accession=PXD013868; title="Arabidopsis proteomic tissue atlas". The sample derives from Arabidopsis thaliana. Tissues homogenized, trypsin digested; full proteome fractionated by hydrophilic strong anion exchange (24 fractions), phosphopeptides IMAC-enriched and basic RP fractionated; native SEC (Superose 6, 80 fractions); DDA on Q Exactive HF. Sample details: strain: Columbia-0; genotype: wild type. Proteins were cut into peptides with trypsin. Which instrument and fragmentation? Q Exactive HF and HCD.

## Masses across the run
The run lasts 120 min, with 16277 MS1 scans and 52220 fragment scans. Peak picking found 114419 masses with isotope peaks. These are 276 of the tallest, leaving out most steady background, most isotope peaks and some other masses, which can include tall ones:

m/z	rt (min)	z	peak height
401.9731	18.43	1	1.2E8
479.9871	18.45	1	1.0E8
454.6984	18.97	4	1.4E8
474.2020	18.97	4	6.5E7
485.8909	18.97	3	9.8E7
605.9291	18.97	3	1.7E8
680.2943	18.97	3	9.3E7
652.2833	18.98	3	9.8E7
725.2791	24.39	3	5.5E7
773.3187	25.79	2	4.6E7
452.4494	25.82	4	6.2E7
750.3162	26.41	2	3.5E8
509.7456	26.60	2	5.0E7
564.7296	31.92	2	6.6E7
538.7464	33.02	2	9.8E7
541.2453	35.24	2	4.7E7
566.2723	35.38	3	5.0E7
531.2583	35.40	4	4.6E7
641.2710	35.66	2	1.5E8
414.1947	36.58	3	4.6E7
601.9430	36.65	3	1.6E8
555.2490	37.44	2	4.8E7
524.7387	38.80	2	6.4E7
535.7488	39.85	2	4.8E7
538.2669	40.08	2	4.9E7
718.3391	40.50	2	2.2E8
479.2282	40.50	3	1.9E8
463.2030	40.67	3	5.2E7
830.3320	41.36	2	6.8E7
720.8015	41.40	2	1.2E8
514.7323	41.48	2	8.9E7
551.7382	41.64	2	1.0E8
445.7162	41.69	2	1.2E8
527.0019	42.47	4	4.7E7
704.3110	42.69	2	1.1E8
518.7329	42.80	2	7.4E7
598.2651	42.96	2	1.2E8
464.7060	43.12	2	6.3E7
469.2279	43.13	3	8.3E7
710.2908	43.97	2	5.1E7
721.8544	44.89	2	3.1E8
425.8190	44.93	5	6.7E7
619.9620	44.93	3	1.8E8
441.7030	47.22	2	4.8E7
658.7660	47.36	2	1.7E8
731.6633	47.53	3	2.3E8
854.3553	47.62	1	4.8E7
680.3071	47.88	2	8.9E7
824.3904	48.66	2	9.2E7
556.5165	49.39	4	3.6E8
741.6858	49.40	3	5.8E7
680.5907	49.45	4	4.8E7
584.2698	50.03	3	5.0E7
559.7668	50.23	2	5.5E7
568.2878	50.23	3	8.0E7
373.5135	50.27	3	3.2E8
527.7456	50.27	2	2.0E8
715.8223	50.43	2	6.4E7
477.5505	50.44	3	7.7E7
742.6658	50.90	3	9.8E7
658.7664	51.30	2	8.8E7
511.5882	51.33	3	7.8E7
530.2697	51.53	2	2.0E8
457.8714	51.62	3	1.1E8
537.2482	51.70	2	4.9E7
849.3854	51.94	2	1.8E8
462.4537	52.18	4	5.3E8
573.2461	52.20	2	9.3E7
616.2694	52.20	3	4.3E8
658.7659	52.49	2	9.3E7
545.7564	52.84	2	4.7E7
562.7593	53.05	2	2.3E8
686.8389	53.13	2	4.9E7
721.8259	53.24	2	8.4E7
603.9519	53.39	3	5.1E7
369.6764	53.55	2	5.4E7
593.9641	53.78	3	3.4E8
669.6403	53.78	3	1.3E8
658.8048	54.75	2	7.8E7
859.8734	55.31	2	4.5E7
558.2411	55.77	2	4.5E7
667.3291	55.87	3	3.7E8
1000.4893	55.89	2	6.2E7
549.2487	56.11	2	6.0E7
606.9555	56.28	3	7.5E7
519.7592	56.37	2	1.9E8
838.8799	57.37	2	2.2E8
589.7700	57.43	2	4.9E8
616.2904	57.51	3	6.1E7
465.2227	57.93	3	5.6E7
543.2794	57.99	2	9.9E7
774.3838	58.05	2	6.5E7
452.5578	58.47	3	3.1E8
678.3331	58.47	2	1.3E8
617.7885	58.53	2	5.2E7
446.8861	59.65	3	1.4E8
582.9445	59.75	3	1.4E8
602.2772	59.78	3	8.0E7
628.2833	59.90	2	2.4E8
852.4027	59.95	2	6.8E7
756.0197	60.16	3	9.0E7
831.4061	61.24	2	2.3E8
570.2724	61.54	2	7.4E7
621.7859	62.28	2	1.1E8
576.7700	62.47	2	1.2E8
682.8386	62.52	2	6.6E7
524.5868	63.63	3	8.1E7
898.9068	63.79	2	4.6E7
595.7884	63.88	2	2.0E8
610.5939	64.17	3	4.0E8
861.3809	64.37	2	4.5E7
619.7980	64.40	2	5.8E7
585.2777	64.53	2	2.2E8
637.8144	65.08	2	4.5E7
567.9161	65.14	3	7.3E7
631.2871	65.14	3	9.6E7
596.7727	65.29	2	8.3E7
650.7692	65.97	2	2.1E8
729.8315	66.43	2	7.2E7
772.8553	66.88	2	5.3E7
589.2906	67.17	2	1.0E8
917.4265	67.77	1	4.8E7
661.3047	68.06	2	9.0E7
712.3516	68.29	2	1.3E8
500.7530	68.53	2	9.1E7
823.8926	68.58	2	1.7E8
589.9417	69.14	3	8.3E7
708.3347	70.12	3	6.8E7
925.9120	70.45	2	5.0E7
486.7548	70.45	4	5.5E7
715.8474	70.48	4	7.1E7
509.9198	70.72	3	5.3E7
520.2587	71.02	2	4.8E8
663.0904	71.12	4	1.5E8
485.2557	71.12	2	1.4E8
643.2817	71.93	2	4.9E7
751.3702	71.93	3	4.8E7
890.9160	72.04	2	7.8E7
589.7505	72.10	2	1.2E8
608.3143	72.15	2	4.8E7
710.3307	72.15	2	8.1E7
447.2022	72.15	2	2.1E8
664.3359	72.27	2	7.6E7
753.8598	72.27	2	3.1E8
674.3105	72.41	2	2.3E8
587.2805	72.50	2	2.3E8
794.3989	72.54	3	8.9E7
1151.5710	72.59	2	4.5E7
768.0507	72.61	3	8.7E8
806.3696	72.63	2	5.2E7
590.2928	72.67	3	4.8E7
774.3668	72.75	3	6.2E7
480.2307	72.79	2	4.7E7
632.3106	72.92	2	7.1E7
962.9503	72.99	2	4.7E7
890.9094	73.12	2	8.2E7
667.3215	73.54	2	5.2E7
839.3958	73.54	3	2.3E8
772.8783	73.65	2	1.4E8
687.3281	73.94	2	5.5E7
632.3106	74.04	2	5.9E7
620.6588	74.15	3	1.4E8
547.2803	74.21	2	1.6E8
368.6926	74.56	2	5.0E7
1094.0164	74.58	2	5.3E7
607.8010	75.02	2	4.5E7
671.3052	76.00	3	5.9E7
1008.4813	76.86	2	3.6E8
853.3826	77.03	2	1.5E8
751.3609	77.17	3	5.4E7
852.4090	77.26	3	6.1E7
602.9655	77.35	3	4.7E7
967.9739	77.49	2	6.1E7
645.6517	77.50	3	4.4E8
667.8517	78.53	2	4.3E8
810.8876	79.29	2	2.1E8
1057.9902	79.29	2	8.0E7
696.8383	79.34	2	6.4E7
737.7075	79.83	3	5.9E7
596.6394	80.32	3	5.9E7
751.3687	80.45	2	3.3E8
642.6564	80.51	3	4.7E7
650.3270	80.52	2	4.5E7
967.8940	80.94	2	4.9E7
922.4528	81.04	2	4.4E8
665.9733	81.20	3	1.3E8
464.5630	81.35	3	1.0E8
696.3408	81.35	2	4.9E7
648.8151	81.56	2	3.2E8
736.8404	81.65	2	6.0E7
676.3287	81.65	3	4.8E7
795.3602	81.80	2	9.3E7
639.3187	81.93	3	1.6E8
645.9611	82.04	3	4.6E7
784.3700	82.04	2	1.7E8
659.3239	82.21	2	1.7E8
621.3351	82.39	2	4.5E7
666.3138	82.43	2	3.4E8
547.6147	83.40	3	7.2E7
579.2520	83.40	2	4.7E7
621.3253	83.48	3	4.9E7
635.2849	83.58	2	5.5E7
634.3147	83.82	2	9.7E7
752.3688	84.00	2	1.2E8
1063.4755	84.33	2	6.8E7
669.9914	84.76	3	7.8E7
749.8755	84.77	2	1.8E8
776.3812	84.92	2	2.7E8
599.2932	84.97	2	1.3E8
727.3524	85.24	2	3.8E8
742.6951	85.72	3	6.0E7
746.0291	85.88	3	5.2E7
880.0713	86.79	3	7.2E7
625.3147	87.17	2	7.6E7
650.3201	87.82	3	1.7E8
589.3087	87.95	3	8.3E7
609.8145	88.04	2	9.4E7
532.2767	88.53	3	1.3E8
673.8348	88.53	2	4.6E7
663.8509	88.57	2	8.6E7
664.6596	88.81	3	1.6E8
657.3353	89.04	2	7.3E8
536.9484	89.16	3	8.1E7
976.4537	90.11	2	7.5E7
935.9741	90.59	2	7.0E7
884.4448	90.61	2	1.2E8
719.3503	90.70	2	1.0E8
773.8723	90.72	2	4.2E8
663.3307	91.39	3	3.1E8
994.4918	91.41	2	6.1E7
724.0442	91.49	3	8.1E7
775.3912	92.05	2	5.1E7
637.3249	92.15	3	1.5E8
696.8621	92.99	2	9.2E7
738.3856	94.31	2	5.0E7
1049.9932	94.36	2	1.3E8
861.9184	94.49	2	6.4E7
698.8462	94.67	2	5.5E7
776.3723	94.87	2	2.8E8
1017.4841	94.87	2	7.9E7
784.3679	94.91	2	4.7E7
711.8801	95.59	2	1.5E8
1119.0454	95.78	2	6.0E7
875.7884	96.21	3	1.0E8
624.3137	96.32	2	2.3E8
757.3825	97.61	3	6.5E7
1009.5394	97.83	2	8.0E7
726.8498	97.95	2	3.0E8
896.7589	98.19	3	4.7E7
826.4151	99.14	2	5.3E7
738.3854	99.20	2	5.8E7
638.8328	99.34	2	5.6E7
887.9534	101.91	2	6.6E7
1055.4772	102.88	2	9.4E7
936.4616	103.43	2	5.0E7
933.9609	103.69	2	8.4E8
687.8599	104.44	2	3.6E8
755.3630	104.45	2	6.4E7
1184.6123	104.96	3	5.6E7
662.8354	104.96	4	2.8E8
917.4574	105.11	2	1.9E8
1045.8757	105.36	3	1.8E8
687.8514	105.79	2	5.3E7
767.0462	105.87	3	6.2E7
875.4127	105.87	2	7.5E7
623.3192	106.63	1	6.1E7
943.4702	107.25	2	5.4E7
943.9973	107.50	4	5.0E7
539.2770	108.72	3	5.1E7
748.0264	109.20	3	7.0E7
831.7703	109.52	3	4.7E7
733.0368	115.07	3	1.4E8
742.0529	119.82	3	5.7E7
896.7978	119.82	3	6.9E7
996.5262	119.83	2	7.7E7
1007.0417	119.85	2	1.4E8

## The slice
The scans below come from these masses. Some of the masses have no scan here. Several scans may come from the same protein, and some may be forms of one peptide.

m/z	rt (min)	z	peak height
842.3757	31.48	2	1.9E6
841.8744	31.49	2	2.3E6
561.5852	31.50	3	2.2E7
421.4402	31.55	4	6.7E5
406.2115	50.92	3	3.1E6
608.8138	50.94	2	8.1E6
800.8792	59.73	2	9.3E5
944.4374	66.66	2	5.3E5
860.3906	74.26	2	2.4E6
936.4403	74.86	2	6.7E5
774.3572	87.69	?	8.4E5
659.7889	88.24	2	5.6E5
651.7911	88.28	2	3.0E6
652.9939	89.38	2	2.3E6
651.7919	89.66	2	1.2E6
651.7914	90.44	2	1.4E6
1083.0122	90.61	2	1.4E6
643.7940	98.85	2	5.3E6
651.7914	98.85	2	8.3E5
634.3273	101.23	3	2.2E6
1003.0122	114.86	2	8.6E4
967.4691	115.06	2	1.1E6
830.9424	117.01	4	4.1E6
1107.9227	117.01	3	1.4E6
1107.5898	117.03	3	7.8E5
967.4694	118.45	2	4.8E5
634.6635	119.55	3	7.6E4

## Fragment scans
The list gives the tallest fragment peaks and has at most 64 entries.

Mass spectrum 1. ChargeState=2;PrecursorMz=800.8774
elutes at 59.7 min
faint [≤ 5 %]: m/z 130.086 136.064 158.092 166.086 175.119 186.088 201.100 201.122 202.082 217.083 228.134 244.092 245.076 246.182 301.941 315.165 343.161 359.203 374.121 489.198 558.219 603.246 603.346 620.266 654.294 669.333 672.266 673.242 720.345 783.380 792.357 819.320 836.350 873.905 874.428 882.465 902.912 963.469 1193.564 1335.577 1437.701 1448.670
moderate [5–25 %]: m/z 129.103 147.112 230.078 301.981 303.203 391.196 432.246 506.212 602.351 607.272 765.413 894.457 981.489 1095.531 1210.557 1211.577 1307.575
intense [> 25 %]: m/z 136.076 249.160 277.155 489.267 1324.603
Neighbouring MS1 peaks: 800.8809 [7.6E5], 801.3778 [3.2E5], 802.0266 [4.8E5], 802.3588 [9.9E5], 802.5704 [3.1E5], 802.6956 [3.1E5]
Candidate: YLNDNSEYIGEGVK (prob. 0.99)
Peak annotations: a_2 (249.160) | Y immonium (136.076) | y_5 (489.267) | y_12 (1324.603) | b_2 (277.155) | y_9 (981.489) | y_7 (765.413) | y_6 (602.351) | y_11 (1210.557) | y_3 (303.203) | y_8 (894.457) | y_10 (1095.531) | y_1 (147.112) | internal-ND (230.078) | b_3 (391.196) | y_12-17 (1307.575) | y_1-18 (129.103) | y_4 (432.246) | b_7-17 (819.320) | internal-GEG (244.092) | y_1-17 (130.086) | internal-NS (202.082) | b_5 (620.266) | internal-LND (343.161) | internal-LN (228.134) | y_12-17^2 (654.294) | b_5-17 (603.246) | y_2 (246.182) | internal-SE (217.083) | precursor-17^2 (792.357) | b_4-17 (489.198)

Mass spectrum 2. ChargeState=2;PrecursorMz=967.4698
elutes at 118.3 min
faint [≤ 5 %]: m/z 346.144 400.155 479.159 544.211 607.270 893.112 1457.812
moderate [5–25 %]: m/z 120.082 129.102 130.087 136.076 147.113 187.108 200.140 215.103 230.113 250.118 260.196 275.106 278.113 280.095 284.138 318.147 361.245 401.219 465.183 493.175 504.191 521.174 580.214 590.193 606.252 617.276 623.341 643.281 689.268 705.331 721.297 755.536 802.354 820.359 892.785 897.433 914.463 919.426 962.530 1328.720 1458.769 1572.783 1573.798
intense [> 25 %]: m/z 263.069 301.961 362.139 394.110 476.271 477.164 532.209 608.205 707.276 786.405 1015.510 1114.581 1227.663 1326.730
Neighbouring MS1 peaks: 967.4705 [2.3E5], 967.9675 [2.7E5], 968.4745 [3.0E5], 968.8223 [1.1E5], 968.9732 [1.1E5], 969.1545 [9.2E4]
Candidate: DVM(+15.99)DMVLVTQYFDTLK (prob. 0.99)
Peak annotations: b_4 (477.164) | y_10 (1227.663) | y_8 (1015.510) | internal-M(+15.99)D (263.069) | y_9 (1114.581) | b_5 (608.205) | b_6 (707.276) | y_11 (1326.730) | b_3 (362.139) | y_6 (786.405) | internal-M(+15.99)DM (394.110) | y_4 (476.271) | internal-VM(+15.99)DM (493.175) | y_5 (623.341) | y_1 (147.113) | y_7 (914.463) | a_2 (187.108) | y_3 (361.245) | b_7 (820.359) | b_2 (215.103) | y_2 (260.196) | y_1-18 (129.102) | b_8 (919.426) | y_1-17 (130.087) | a_5 (580.214) | Y immonium (136.076) | F immonium (120.082) | b_7-18 (802.354) | y_7-17 (897.433) | b_5-18 (590.193) | internal-TQ (230.113) | b_6-18 (689.268) | b_6-64 (643.281) | b_5-64 (544.211) | internal-DMV (346.144)

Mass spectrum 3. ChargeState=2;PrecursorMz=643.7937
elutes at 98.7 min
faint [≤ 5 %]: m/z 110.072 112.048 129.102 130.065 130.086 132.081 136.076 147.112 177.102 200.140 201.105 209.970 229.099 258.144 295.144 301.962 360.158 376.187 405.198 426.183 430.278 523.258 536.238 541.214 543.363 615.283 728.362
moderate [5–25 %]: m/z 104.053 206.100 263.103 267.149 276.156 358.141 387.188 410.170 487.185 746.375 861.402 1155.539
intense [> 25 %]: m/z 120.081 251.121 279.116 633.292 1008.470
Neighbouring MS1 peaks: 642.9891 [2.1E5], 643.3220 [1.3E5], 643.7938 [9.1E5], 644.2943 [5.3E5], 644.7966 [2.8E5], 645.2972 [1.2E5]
Candidate: MFFDLPMEEK (prob. 0.99)
Peak annotations: a_2 (251.121) | y_5 (633.292) | y_8 (1008.470) | b_2 (279.116) | F immonium (120.081) | y_7 (861.402) | y_6 (746.375) | M immonium (104.053) | internal-FF-28 (267.149) | internal-FFD (410.170) | y_9 (1155.539) | internal-PMEE (487.185) | internal-PME (358.141) | y_3-18 (387.188) | y_2 (276.156) | internal-FD (263.103) | y_3 (405.198) | y_5-18 (615.283) | y_2-18 (258.144) | y_1 (147.112) | b_4 (541.214) | y_1-18 (129.102) | internal-FDL (376.187) | b_3 (426.183) | internal-FF (295.144) | y_1-17 (130.086) | y_4 (536.238) | y_6-18 (728.362) | internal-FFDL (523.258) | internal-PM (229.099) | internal-PM-28 (201.105)

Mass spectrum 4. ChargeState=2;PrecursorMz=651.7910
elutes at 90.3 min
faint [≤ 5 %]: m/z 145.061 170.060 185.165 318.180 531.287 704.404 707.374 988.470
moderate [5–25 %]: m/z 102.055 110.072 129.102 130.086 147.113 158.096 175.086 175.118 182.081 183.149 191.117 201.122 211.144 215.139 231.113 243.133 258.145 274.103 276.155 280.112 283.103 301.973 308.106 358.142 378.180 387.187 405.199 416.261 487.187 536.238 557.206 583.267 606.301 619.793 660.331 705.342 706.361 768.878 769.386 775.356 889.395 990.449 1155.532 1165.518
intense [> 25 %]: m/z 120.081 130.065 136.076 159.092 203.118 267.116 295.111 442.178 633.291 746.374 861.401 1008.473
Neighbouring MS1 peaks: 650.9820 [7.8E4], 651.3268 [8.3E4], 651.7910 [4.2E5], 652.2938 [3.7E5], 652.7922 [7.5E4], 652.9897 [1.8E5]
Against scan 3, this peptide measures about 15.99 Da heavier. The peaks in common include scan 3's y_2, y_3, y_4, y_5, y_6, y_7, y_8 and y_9. Moved by the same mass: scan 3's b_2 to 295.111, b_3 to 442.178, b_4 to 557.206.
Candidate: M(+15.99)FFDLPMEEK (prob. 0.99)
Peak annotations: a_2 (267.116) | y_5 (633.291) | F immonium (120.081) | y_8 (1008.473) | y_7 (861.401) | b_2 (295.111) | y_6 (746.374) | b_3 (442.178) | y_1 (147.113) | y_1-18 (129.102) | precursor-64^2 (619.793) | y_2 (276.155) | internal-PME (358.142) | internal-PMEE (487.187) | y_2-18 (258.145) | b_4 (557.206) | y_1-17 (130.086) | y_3-18 (387.187) | b_3-64 (378.180) | internal-LP-28 (183.149) | y_9 (1155.532) | y_3 (405.199) | E immonium (102.055) | b_2-64 (231.113) | y_4 (536.238) | internal-LP (211.144)

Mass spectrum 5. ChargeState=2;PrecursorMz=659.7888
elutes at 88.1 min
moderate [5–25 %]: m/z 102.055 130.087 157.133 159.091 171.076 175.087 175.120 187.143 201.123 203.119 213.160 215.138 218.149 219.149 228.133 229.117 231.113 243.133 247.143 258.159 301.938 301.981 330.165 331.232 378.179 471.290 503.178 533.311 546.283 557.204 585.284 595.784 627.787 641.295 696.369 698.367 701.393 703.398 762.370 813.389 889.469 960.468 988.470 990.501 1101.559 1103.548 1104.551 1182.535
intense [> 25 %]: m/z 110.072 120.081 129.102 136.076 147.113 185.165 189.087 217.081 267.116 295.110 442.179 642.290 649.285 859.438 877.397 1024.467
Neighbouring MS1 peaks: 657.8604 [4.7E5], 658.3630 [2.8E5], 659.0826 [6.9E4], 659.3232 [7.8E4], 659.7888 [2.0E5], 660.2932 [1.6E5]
Relative to scan 4, the neutral mass is about 16.00 Da heavier. Recurring here: scan 4's b_2, b_3, b_4 and y_1. Moved by the same mass: scan 4's y_5 to 649.285, y_6 to 762.370, y_7 to 877.397, y_8 to 1024.467.
Candidate: M(+15.99)FFDLPM(+15.99)EEK (prob. 0.99)
Peak annotations: a_2 (267.116) | F immonium (120.081) | y_5 (649.285) | b_2 (295.110) | y_8 (1024.467) | y_7 (877.397) | b_3 (442.179) | y_1-18 (129.102) | y_1 (147.113) | y_6 (762.370) | y_8-64 (960.468) | y_5-64 (585.284) | b_4 (557.204) | precursor-64^2 (627.787) | y_6-64 (698.367) | y_1-17 (130.087) | b_2-64 (231.113) | b_3-64 (378.179) | E immonium (102.055) | internal-PM(+15.99)EE (503.178)
Probable second peptide in the scan: SEIEYYAMLAK, 2+, precursor 659.32. Ions: b_2 (217.081) | y_2 (218.149) | b_3 (330.165) | y_3 (331.232) | y_5 (533.311) | y_6 (696.369) | y_7 (859.438) | y_9 (1101.559)

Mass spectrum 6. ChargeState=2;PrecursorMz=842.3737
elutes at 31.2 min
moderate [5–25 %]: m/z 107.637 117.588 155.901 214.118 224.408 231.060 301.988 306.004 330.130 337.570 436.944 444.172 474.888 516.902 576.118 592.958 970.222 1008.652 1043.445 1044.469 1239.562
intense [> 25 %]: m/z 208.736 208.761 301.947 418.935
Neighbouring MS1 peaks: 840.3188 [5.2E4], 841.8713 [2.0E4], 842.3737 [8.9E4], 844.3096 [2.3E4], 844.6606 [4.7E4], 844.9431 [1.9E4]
Candidate: DDVNPVGYHDGEHTK isolated at M+1 (prob. 0.85)
Peak annotations: y_11 (1239.562) | y_9 (1043.445) | b_3 (330.130) | b_2 (231.060) | b_4 (444.172)

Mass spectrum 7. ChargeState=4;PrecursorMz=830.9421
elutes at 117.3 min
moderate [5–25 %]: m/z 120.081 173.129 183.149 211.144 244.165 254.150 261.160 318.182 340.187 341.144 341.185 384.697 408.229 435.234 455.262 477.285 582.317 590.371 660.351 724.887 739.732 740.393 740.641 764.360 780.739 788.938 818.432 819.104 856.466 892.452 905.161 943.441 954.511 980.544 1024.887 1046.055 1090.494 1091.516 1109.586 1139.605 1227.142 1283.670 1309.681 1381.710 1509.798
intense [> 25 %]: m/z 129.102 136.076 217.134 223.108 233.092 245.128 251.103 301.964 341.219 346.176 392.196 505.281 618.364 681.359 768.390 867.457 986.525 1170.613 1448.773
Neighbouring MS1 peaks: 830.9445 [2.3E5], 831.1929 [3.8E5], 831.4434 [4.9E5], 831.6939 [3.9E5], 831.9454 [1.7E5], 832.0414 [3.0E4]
Candidate: YSIPFFLLPSHDVEVKPLEELVSPENPPK (prob. 0.99)
Peak annotations: b_2 (251.103) | b_3-18 (346.176) | y_7 (768.390) | y_3 (341.219) | y_21^2 (1170.613) | internal-IPFF (505.281) | y_26^3 (986.525) | internal-PF (245.128) | internal-PFF (392.196) | internal-PFFLL (618.364) | y_6 (681.359) | Y immonium (136.076) | y_8 (867.457) | internal-PF-28 (217.134) | b_2-18 (233.092) | a_2 (223.108) | y_1-18 (129.102) | y_13 (1448.773) | y_13^2 (724.887) | F immonium (120.081) | y_10 (1109.586) | y_9 (980.544) | y_4 (455.262) | y_24^3 (905.161) | y_22^2 (1227.142) | y_2 (244.165) | y_21^3 (780.739) | y_7^2 (384.697) | internal-FFL (408.229) | y_23^2 (1283.670) | internal-IP-28 (183.149) | internal-FL (261.160) | internal-PLE (340.187) | internal-IP (211.144) | internal-PLEEL (582.317) | y_22^3 (818.432) | y_14^2 (788.938) | internal-PEN (341.144) | y_6^2 (341.185) | internal-LPSH (435.234)

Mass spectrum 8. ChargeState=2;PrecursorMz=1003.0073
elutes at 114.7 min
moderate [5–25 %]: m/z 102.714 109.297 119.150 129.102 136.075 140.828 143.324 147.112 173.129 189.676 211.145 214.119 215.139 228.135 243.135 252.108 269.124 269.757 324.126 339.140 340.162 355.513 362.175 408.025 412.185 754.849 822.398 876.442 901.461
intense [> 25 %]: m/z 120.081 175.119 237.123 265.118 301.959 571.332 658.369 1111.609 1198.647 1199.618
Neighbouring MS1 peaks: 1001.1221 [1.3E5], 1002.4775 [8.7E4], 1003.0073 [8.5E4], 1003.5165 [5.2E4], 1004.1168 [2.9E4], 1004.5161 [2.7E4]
Candidate: TYIDNSISPLGWSPWLR (prob. 0.90)
Peak annotations: y_9 (1111.609) | y_10 (1198.647) | y_5 (658.369) | b_2 (265.118) | y_1 (175.119) | a_2 (237.123) | y_4 (571.332) | y_7 (901.461) | Y immonium (136.075) | internal-PL (211.145)

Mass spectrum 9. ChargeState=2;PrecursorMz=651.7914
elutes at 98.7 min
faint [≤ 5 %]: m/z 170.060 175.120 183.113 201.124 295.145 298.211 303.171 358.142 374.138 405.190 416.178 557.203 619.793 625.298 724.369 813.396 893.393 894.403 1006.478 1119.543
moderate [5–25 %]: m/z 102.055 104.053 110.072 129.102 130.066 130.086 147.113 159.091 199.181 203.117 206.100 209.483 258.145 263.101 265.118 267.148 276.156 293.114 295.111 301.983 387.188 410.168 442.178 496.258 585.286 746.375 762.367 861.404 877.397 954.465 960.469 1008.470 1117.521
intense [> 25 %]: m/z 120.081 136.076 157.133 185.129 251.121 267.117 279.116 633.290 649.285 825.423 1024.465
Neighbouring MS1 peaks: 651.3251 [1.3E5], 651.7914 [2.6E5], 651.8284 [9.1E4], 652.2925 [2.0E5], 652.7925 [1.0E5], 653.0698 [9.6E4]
The same precursor as scan 4, but 8 min later. Shared peaks include that scan's b_3, b_4, y_1, y_2, y_5, y_6, y_7 and y_8.
Candidate: M(+15.99)FFDLPMEEK (prob. 0.75) or MFFDLPM(+15.99)EEK (prob. 0.25)
Too few site-determining ions to place the modification firmly.
Peak annotations, taking the likeliest candidate: F immonium (120.081) | a_2 (267.117) | y_5 (633.290) | y_1-18 (129.102) | y_8 (1008.470) | y_1 (147.113) | b_2 (295.111) | M immonium (104.053) | y_2 (276.156) | b_3 (442.178) | y_2-18 (258.145) | y_6 (746.375) | y_7 (861.404) | E immonium (102.055) | internal-FFD (410.168) | y_1-17 (130.086) | y_3-18 (387.188) | precursor-64^2 (619.793) | b_4 (557.203) | internal-PME (358.142)

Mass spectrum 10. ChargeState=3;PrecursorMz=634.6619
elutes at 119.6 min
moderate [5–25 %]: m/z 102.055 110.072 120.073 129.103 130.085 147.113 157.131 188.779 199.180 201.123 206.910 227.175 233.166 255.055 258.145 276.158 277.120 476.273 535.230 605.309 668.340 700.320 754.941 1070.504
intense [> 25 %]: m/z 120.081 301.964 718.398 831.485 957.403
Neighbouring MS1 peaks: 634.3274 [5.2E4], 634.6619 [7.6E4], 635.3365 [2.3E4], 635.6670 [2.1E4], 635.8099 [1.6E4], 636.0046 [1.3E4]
Candidate: ESHQAFEQILIESLEK isolated at M+1 (prob. 0.99)
Peak annotations: F immonium (120.081) | y_7 (831.485) | b_8 (957.403) | y_6 (718.398) | y_4 (476.273) | internal-IL-28 (199.180) | y_5 (605.309) | internal-IL (227.175) | y_1-17 (130.085) | internal-SL (201.123) | a_1 (102.055) | y_2 (276.158) | b_5-18 (535.230) | y_1 (147.113) | b_5^2 (277.120) | y_1-18 (129.103) | y_2-18 (258.145) | b_9 (1070.504) | H immonium (110.072)

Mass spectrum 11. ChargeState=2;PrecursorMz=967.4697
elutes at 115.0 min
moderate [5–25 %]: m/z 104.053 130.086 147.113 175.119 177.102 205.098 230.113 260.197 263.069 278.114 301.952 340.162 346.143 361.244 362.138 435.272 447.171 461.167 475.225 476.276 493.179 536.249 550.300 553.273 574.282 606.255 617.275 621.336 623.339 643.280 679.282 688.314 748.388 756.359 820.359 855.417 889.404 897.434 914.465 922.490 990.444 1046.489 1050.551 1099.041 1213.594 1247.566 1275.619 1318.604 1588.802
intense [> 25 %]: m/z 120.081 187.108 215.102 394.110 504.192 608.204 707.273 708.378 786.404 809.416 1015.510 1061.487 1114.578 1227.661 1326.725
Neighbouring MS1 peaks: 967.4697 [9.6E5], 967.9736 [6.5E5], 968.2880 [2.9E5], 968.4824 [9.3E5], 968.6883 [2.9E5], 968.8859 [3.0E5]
Same precursor as scan 2, but 3 min earlier. A modification may sit on another residue here, which would move the fragments between the two sites. Recurring here: scan 2's y_4, y_5, y_6, y_7, y_8, y_9, y_10 and y_11.
Candidate: DVMDM(+15.99)VLVTQYFDTLK (prob. 0.99)
Peak annotations: y_8 (1015.510) | y_10 (1227.661) | y_9 (1114.578) | b_2 (215.102) | a_2 (187.108) | F immonium (120.081) | b_5 (608.204) | internal-MDM(+15.99) (394.110) | b_6 (707.273) | y_11 (1326.725) | y_6 (786.404) | internal-DM(+15.99)V (362.138) | internal-DM(+15.99) (263.069) | y_5 (623.339) | b_4 (461.167) | internal-VMDM(+15.99) (493.179) | y_4 (476.276) | b_7 (820.359) | y_1 (147.113) | y_3 (361.244) | y_7 (914.465) | a_6 (679.282) | internal-DM(+15.99)VL (475.225) | y_2 (260.197) | internal-TQ (230.113) | M immonium (104.053) | y_7-17 (897.434) | y_13 (1588.802) | b_7-64 (756.359) | b_3 (346.143) | y_1-17 (130.086)

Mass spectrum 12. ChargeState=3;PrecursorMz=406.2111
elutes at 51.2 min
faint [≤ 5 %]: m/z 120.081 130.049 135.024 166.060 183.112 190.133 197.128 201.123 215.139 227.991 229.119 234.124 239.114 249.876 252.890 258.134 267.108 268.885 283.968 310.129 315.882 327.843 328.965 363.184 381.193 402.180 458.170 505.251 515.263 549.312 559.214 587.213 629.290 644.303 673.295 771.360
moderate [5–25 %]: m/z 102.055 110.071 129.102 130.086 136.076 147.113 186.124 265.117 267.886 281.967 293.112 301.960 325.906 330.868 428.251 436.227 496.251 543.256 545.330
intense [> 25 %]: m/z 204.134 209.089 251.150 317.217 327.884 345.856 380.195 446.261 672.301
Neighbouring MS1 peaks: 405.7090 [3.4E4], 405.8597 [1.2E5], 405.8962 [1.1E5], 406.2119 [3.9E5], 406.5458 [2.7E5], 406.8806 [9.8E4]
Candidate: IHEYEVEIGK (prob. 0.99)
Peak annotations: y_2 (204.134) | b_3 (380.195) | y_3 (317.217) | b_2 (251.150) | b_5 (672.301) | y_4 (446.261) | y_4-18 (428.251) | E immonium (102.055) | b_4 (543.256) | Y immonium (136.076) | y_1-18 (129.102) | y_1 (147.113) | y_2-18 (186.124) | H immonium (110.071) | y_5 (545.330) | internal-EY (293.112) | internal-EY-28 (265.117) | y_1-17 (130.086) | internal-HEYE (559.214) | internal-EV (229.119) | a_5 (644.303) | internal-HE (267.108) | b_6 (771.360) | a_4 (515.263) | internal-EV-28 (201.123) | internal-HE-28 (239.114)

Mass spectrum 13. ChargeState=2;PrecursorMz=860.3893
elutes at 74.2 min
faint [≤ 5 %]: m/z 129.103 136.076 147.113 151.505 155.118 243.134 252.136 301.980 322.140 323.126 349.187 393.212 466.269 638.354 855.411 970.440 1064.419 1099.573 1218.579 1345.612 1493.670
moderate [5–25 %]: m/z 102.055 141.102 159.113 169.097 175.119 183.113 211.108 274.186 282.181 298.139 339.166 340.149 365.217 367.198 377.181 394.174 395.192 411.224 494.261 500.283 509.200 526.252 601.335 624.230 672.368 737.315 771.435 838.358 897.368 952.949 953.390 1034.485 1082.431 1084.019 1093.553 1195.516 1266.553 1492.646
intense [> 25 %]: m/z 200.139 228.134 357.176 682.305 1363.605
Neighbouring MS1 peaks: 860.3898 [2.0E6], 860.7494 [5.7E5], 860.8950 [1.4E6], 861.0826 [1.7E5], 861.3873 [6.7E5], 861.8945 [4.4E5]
Candidate: NLEPALEDTLDDC(+57.02)SK (prob. 0.99)
Peak annotations: y_12 (1363.605) | b_2 (228.134) | b_3 (357.176) | a_2 (200.139) | y_12^2 (682.305) | y_9 (1082.431) | b_2-17 (211.108) | y_8 (953.390) | internal-PA (169.097) | y_10 (1195.516) | E immonium (102.055) | y_5 (624.230) | internal-EPA (298.139) | y_7 (838.358) | b_3-17 (340.149) | y_4 (509.200) | internal-PA-28 (141.102) | internal-LEPA (411.224) | y_6 (737.315) | y_13 (1492.646) | y_3 (394.174) | y_11 (1266.553) | internal-PAL (282.181) | b_3-18 (339.166) | internal-PALED (526.252) | internal-LE (243.134) | y_9-18 (1064.419) | y_1 (147.113) | y_1-18 (129.103) | b_6 (638.354)
Probable second peptide in the scan: EPSVVYFDEGDNKDNVVATPEVR, 3+, precursor 860.41. Ions: y_1 (175.119) | y_2 (274.186) | y_4 (500.283) | y_6 (672.368) | y_7 (771.435) | y_10 (1099.573)

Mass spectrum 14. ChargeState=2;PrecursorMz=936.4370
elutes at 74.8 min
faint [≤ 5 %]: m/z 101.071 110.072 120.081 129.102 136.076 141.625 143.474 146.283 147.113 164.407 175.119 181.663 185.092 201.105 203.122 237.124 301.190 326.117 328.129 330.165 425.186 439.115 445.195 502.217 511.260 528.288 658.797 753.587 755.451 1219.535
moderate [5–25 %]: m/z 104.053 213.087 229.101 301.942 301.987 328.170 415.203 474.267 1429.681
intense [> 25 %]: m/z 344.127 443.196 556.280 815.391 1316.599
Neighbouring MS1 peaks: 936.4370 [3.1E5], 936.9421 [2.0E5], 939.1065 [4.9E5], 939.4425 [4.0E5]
Candidate: DPMVIPSTTDPEDEGLR (prob. 0.99)
Peak annotations: y_12 (1316.599) | b_4 (443.196) | b_3 (344.127) | b_5 (556.280) | y_7 (815.391) | y_13 (1429.681) | a_4 (415.203) | M immonium (104.053) | y_4 (474.267) | internal-PM (229.101) | internal-PMV (328.170) | b_2 (213.087) | a_5 (528.288) | y_12^2 (658.797) | b_3-18 (326.117) | internal-PM-28 (201.105) | a_2 (185.092) | y_11 (1219.535) | y_1 (175.119) | b_4-18 (425.186) | internal-PSTTD (502.217)

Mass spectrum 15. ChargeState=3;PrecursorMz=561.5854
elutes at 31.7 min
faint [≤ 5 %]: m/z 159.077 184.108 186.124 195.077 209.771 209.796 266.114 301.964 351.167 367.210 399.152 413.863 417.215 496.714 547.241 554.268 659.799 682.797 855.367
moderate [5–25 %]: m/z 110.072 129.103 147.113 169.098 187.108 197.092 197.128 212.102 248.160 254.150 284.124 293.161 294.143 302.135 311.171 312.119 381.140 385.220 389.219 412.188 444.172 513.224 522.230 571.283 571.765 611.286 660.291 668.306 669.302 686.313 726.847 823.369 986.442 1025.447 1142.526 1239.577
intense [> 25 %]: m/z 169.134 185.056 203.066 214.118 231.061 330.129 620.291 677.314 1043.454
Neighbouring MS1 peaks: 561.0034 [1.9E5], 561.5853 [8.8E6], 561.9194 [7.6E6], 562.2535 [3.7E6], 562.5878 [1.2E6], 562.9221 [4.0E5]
Candidate: DDVNPVGYHDGEHTK (prob. 0.99)
Peak annotations: y_11^2 (620.291) | b_2 (231.061) | y_9 (1043.454) | a_2 (203.066) | internal-PV-28 (169.134) | y_12^2 (677.314) | b_3 (330.129) | internal-VN (214.118) | y_7 (823.369) | y_9^2 (522.230) | y_2 (248.160) | y_11-18^2 (611.286) | y_5 (571.283) | y_10^2 (571.765) | internal-VNP (311.171) | internal-PVGYHD (669.302) | internal-PV (197.128) | a_3 (302.135) | y_6-18 (668.306) | y_6 (686.313) | y_3 (385.220) | H immonium (110.072) | internal-PVG (254.150) | internal-NP (212.102) | y_1 (147.113) | y_7^2 (412.188) | y_8 (986.442) | y_10 (1142.526) | y_9-18 (1025.447) | y_1-18 (129.103) | b_3-18 (312.119) | y_11 (1239.577) | y_9-18^2 (513.224) | y_13^2 (726.847) | b_4 (444.172) | y_3-18^2 (184.108) | internal-PVGY (417.215) | internal-VN-28 (186.124) | y_3-18 (367.210)

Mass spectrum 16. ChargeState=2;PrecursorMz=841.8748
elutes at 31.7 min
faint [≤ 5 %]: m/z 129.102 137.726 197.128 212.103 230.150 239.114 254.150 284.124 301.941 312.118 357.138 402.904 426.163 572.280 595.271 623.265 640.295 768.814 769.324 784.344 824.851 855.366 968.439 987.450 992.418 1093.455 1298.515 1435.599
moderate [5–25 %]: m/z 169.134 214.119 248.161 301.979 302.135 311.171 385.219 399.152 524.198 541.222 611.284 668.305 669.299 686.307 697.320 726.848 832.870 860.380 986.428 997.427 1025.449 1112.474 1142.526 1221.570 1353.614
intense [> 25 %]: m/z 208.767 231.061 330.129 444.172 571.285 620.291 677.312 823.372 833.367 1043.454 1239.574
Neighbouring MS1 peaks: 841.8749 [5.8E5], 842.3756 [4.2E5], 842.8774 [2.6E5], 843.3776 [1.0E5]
Same neutral mass as scan 15, in a different charge state and at about the same time. Recurring here: that scan's y_7, y_8, y_9, y_10, y_11, y_11^2, y_12^2 and y_13^2.
Candidate: DDVNPVGYHDGEHTK (prob. 0.99)
Peak annotations: y_11 (1239.574) | y_11^2 (620.291) | b_3 (330.129) | y_9 (1043.454) | b_4 (444.172) | y_12^2 (677.312) | b_2 (231.061) | y_5 (571.285) | precursor-17^2 (833.367) | y_7 (823.372) | internal-VN (214.119) | y_2 (248.161) | a_3 (302.135) | b_5 (541.222) | precursor-18^2 (832.870) | y_3 (385.219) | y_6 (686.307) | y_8 (986.428) | internal-PV-28 (169.134) | y_10 (1142.526) | y_12 (1353.614) | y_11-18^2 (611.284) | y_13^2 (726.848) | internal-VNP (311.171) | internal-PVGYHD (669.299) | y_11-18 (1221.570) | y_6-18 (668.305) | b_5-17 (524.198) | b_7 (697.320) | b_10 (1112.474) | y_9-18 (1025.449) | b_8 (860.380) | b_9 (997.427) | b_6 (640.295) | b_3-18 (312.118) | b_13 (1435.599) | y_1-18 (129.102) | b_6-17 (623.265) | internal-PV (197.128) | internal-PVG (254.150) | b_12 (1298.515) | b_4-18 (426.163) | internal-NP (212.103) | internal-HT (239.114) | b_14^2 (768.814) | y_8-18 (968.439) | y_2-18 (230.150)

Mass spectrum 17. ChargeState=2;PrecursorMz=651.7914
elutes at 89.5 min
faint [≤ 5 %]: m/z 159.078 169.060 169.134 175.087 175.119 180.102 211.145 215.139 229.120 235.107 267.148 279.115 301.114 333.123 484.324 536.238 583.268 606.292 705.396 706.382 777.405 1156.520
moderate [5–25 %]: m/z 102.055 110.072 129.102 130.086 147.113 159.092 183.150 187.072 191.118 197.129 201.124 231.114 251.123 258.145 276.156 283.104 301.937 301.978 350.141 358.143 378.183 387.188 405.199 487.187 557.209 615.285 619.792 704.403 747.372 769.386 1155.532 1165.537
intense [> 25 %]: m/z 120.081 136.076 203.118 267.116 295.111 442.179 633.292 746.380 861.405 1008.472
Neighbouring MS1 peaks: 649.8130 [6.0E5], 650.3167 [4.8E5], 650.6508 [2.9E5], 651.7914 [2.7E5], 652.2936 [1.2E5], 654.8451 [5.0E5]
The same precursor as scan 4. The peaks in common include that scan's y_2, y_3, y_4, y_5, y_6, y_7, y_8 and y_9.
Candidate: M(+15.99)FFDLPMEEK (prob. 0.99)
Peak annotations: a_2 (267.116) | y_5 (633.292) | F immonium (120.081) | y_8 (1008.472) | b_2 (295.111) | y_7 (861.405) | y_6 (746.380) | b_3 (442.179) | y_1 (147.113) | y_1-18 (129.102) | y_2 (276.156) | internal-PMEE (487.187) | internal-PME (358.143) | y_1-17 (130.086) | precursor-64^2 (619.792) | internal-LP-28 (183.150) | E immonium (102.055) | y_2-18 (258.145) | b_4 (557.209) | internal-DL-28 (201.124) | y_9 (1155.532) | y_3-18 (387.188) | b_3-64 (378.183) | y_5-18 (615.285) | b_2-64 (231.114) | y_3 (405.199) | internal-LP (211.145) | y_4 (536.238) | internal-DL (229.120) | b_5-64 (606.292)

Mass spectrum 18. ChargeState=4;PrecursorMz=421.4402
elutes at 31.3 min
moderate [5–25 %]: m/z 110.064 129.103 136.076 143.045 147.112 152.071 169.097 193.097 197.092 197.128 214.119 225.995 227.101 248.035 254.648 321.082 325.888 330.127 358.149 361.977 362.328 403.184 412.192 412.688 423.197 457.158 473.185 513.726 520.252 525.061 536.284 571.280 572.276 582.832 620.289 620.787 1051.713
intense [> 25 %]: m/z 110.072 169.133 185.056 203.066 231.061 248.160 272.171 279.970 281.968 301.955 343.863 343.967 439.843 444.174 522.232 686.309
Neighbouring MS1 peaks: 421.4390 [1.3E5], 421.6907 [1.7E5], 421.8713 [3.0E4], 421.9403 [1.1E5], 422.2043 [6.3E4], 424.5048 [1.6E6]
The same neutral mass as scan 15, in a different charge state and at about the same time. Recurring here: that scan's b_4, y_1, y_2, y_5, y_6, y_7^2, y_9^2 and y_11^2.
Candidate: DDVNPVGYHDGEHTK (prob. 0.99)
Peak annotations: H immonium (110.072) | b_2 (231.061) | y_9^2 (522.232) | y_6 (686.309) | a_2 (203.066) | b_4 (444.174) | y_2 (248.160) | b_3 (330.127) | y_1-18 (129.103) | y_7^2 (412.192) | Y immonium (136.076) | y_1 (147.112) | y_11^2 13C (620.787) | y_5 (571.280) | internal-GYH (358.149) | y_9-17^2 (513.726) | y_7-18^2 (403.184) | y_11^2 (620.289)

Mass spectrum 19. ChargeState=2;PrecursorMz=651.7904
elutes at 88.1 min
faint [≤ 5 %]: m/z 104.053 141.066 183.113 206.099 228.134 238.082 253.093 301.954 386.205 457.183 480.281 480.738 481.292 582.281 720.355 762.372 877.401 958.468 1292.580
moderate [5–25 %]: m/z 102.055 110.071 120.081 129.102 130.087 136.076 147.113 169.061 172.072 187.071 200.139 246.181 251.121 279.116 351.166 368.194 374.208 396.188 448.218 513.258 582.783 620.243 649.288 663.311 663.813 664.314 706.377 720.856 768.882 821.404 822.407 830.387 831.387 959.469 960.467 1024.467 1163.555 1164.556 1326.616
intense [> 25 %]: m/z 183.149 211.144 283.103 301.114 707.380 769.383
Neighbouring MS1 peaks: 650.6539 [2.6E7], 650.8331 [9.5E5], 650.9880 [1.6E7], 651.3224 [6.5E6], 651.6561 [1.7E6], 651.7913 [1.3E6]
Compared with scan 5, this peptide measures about 16.00 Da lighter. Shared peaks include that scan's y_1, y_5, y_6, y_7 and y_8. Moved by the same mass: that scan's b_2 to 279.116.
Candidate: MFFDLPM(+15.99)EEK (prob. 0.90)
Peak annotations: F immonium (120.081) | y_1 (147.113) | a_2 (251.121) | y_1-17 (130.087) | y_1-18 (129.102) | y_8-64 (960.467) | y_5 (649.288) | y_8 (1024.467) | E immonium (102.055) | b_2 (279.116) | y_7 (877.401) | y_6 (762.372) | M immonium (104.053)
Probable second peptide in the scan: EGNLPLYGFHDPESFVK, 3+, precursor 650.32. Ions: b_2 (187.071) | y_2 (246.181) | b_3 (301.114) | y_4 (480.281) | y_6 (706.377) | y_7 (821.404) | y_8 (958.468)

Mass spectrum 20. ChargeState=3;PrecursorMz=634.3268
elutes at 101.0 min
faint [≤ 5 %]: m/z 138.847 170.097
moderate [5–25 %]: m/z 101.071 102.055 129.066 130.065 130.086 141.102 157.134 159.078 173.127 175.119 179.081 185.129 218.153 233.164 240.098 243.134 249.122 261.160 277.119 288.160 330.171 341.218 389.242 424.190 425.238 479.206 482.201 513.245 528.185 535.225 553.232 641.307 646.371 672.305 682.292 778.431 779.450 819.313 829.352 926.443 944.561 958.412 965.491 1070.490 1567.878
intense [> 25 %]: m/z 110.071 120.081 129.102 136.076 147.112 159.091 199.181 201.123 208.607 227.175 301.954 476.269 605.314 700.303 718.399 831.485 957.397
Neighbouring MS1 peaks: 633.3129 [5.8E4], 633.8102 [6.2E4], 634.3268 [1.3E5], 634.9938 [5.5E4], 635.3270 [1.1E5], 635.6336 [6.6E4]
Candidate: ESHQAFEQILIESLEK (prob. 0.99)
Peak annotations: F immonium (120.081) | y_7 (831.485) | y_6 (718.399) | b_8 (957.397) | y_5 (605.314) | internal-IL-28 (199.181) | y_1-18 (129.102) | internal-IL (227.175) | b_6 (700.303) | internal-SL (201.123) | y_1 (147.112) | y_4 (476.269) | H immonium (110.071) | b_9 (1070.490) | y_8 (944.561) | b_7 (829.352) | Q immonium (101.071) | b_5 (553.232) | b_5^2 (277.119) | a_1 (102.055) | b_6-18 (682.292) | b_4 (482.201) | a_6 (672.305) | b_8^2 (479.206) | y_1-17 (130.086) | internal-SHQA (424.190) | y_3 (389.242) | b_5-18 (535.225) | internal-SL-28 (173.127) | internal-IE (243.134)

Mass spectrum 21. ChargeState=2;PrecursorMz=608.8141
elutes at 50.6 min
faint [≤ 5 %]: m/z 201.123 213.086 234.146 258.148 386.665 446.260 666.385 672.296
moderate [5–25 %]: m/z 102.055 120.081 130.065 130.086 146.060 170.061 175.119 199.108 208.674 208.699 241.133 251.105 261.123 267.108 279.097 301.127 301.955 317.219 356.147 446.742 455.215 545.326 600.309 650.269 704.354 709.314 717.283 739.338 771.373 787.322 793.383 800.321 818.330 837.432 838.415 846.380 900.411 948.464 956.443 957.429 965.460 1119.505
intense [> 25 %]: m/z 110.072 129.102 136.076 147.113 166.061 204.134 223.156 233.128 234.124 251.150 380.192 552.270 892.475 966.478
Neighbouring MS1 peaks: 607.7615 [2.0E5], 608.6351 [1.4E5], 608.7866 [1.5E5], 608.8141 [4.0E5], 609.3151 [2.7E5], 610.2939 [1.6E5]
Same neutral mass as scan 12, at another charge. Recurring here: scan 12's b_3, b_5, b_6, y_1, y_2, y_3, y_4 and y_5.
Candidate: IHEYEVEIGK (prob. 0.99)
Peak annotations: b_2 (251.150) | H immonium (110.072) | y_8 (966.478) | y_9^2 (552.270) | y_1-18 (129.102) | y_2 (204.134) | y_1 (147.113) | a_2 (223.156) | b_3 (380.192) | Y immonium (136.076) | y_3 (317.219) | y_7 (837.432) | y_1-17 (130.086) | b_7 (900.411) | internal-HE (267.108) | E immonium (102.055) | y_5 (545.326) | y_8-18 (948.464) | b_6 (771.373) | precursor-17^2 (600.309) | y_4 (446.260) | b_5 (672.296)

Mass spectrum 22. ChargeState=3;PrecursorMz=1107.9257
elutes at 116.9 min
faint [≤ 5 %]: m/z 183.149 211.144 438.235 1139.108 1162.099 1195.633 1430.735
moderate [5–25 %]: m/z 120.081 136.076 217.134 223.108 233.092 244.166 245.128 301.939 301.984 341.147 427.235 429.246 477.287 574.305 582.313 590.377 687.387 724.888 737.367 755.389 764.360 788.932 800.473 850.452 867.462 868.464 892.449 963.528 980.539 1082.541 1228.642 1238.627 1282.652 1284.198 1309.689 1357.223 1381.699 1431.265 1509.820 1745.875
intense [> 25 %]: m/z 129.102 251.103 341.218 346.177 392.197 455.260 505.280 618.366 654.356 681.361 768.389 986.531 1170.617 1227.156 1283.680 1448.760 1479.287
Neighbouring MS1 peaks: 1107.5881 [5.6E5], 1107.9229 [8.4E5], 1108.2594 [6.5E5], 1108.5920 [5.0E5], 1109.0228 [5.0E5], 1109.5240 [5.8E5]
Candidate: YSIPFFLLPSHDVEVKPLEELVSPENPPK isolated at M+1 (prob. 0.99)
Peak annotations: y_3 (341.218) | y_21^2 (1170.617) | y_26^3 (986.531) | y_13 (1448.760) | y_7 (768.389) | internal-IPFF (505.280) | b_3-18 (346.177) | internal-PFF (392.197) | internal-PFFLL (618.366) | y_6 (681.361) | b_2 (251.103) | y_1-18 (129.102) | y_22^2 (1227.156) | y_26^2 (1479.287) | y_4 (455.260) | y_23^2 (1283.680) | internal-PF (245.128) | y_13^2 (724.888) | b_7 (868.464) | internal-PF-28 (217.134) | y_8 (867.462) | b_7-18 (850.452) | y_2 (244.166) | y_9 (980.539) | y_24^2 (1357.223) | b_2-18 (233.092) | b_6-18 (737.367) | a_2 (223.108) | F immonium (120.081) | y_11 (1238.627) | b_6 (755.389) | b_8-18 (963.528) | y_14^2 (788.932) | Y immonium (136.076) | internal-PLEEL (582.313) | internal-PEN (341.147) | y_4-17 (438.235) | b_20-18^2 (1162.099) | internal-IP-28 (183.149) | internal-IP (211.144)

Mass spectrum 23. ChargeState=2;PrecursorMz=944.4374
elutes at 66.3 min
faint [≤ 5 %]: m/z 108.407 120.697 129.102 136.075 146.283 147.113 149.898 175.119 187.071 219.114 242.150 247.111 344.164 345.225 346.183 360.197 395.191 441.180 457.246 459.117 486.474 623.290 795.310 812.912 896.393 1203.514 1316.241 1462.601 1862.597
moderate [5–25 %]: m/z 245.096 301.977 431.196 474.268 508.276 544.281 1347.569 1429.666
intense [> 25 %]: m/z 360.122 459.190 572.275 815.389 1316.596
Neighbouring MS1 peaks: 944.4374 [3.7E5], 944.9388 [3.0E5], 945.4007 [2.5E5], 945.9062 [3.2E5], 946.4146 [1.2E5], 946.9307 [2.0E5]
Compared with scan 14, the neutral mass is about 16.00 Da heavier. Recurring here: that scan's y_1, y_4, y_7 and y_12. Shifted by that mass: scan 14's b_3 to 360.122, b_4 to 459.190, b_5 to 572.275.
Candidate: DPM(+15.99)VIPSTTDPEDEGLR (prob. 0.90)
Peak annotations: b_4 (459.190) | y_12 (1316.596) | b_5 (572.275) | b_3 (360.122) | y_7 (815.389) | a_4 (431.196) | a_5 (544.281) | y_4 (474.268) | internal-PM(+15.99) (245.096) | b_5-64 (508.276) | internal-PM(+15.99)V (344.164) | y_1 (175.119) | internal-M(+15.99)VI (360.197) | y_3 (345.225) | b_4-64 (395.191) | internal-M(+15.99)V (247.111) | b_4-18 (441.180) | internal-PM(+15.99)VI (457.246) | internal-EG (187.071)

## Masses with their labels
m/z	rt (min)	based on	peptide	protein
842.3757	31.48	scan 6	DDVNPVGYHDGEHTK isolated at M+1	2-OXOGLUTARATE
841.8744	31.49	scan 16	DDVNPVGYHDGEHTK	2-OXOGLUTARATE
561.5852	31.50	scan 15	DDVNPVGYHDGEHTK	2-OXOGLUTARATE
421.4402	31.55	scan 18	DDVNPVGYHDGEHTK	2-OXOGLUTARATE
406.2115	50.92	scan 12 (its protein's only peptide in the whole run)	IHEYEVEIGK	NFS2 (rests on one peptide)
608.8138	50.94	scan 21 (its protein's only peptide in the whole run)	IHEYEVEIGK	NFS2 (rests on one peptide)
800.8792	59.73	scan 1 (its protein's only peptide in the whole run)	YLNDNSEYIGEGVK	MBD2 (rests on one peptide)
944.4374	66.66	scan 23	DPM(+15.99)VIPSTTDPEDEGLR	2-OXOGLUTARATE
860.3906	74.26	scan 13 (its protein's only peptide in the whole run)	NLEPALEDTLDDC(+57.02)SK	hypothetical protein (A0A178V0V9) (rests on one peptide)
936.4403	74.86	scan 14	DPMVIPSTTDPEDEGLR	2-OXOGLUTARATE
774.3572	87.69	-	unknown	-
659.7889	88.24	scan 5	M(+15.99)FFDLPM(+15.99)EEK	2-OXOGLUTARATE
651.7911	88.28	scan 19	MFFDLPM(+15.99)EEK	2-OXOGLUTARATE
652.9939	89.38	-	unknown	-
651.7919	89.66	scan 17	M(+15.99)FFDLPMEEK	2-OXOGLUTARATE
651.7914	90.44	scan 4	M(+15.99)FFDLPMEEK	2-OXOGLUTARATE
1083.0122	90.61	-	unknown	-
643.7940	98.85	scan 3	MFFDLPMEEK	2-OXOGLUTARATE
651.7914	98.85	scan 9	M(+15.99)FFDLPMEEK (site uncertain)	2-OXOGLUTARATE
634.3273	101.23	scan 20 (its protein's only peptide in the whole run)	ESHQAFEQILIESLEK	POT13 (rests on one peptide)
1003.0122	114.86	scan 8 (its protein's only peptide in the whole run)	TYIDNSISPLGWSPWLR	PME33 (rests on one peptide)
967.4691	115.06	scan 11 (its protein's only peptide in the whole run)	DVMDM(+15.99)VLVTQYFDTLK	HIR2 (rests on one peptide)
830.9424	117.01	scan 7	YSIPFFLLPSHDVEVKPLEELVSPENPPK	2-OXOGLUTARATE
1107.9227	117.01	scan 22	YSIPFFLLPSHDVEVKPLEELVSPENPPK isolated at M+1	2-OXOGLUTARATE
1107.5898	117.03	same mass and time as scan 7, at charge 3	YSIPFFLLPSHDVEVKPLEELVSPENPPK	2-OXOGLUTARATE
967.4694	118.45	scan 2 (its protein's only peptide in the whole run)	DVM(+15.99)DMVLVTQYFDTLK	HIR2 (rests on one peptide)
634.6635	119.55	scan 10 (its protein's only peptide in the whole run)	ESHQAFEQILIESLEK isolated at M+1	POT13 (rests on one peptide)

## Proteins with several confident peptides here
- Scans 3, 4, 5, 6, 7, 9, 14, 15, 16, 17, 18, 19, 22 and 23: 4 peptides of 2-oxoglutarate (2OG) and Fe(II)-dependent oxygenase superfamily protein (2-OXOGLUTARATE, Q9LJ65). These scans cover residues 80-89, 95-109, 124-140 and 286-314 of its 349 residues.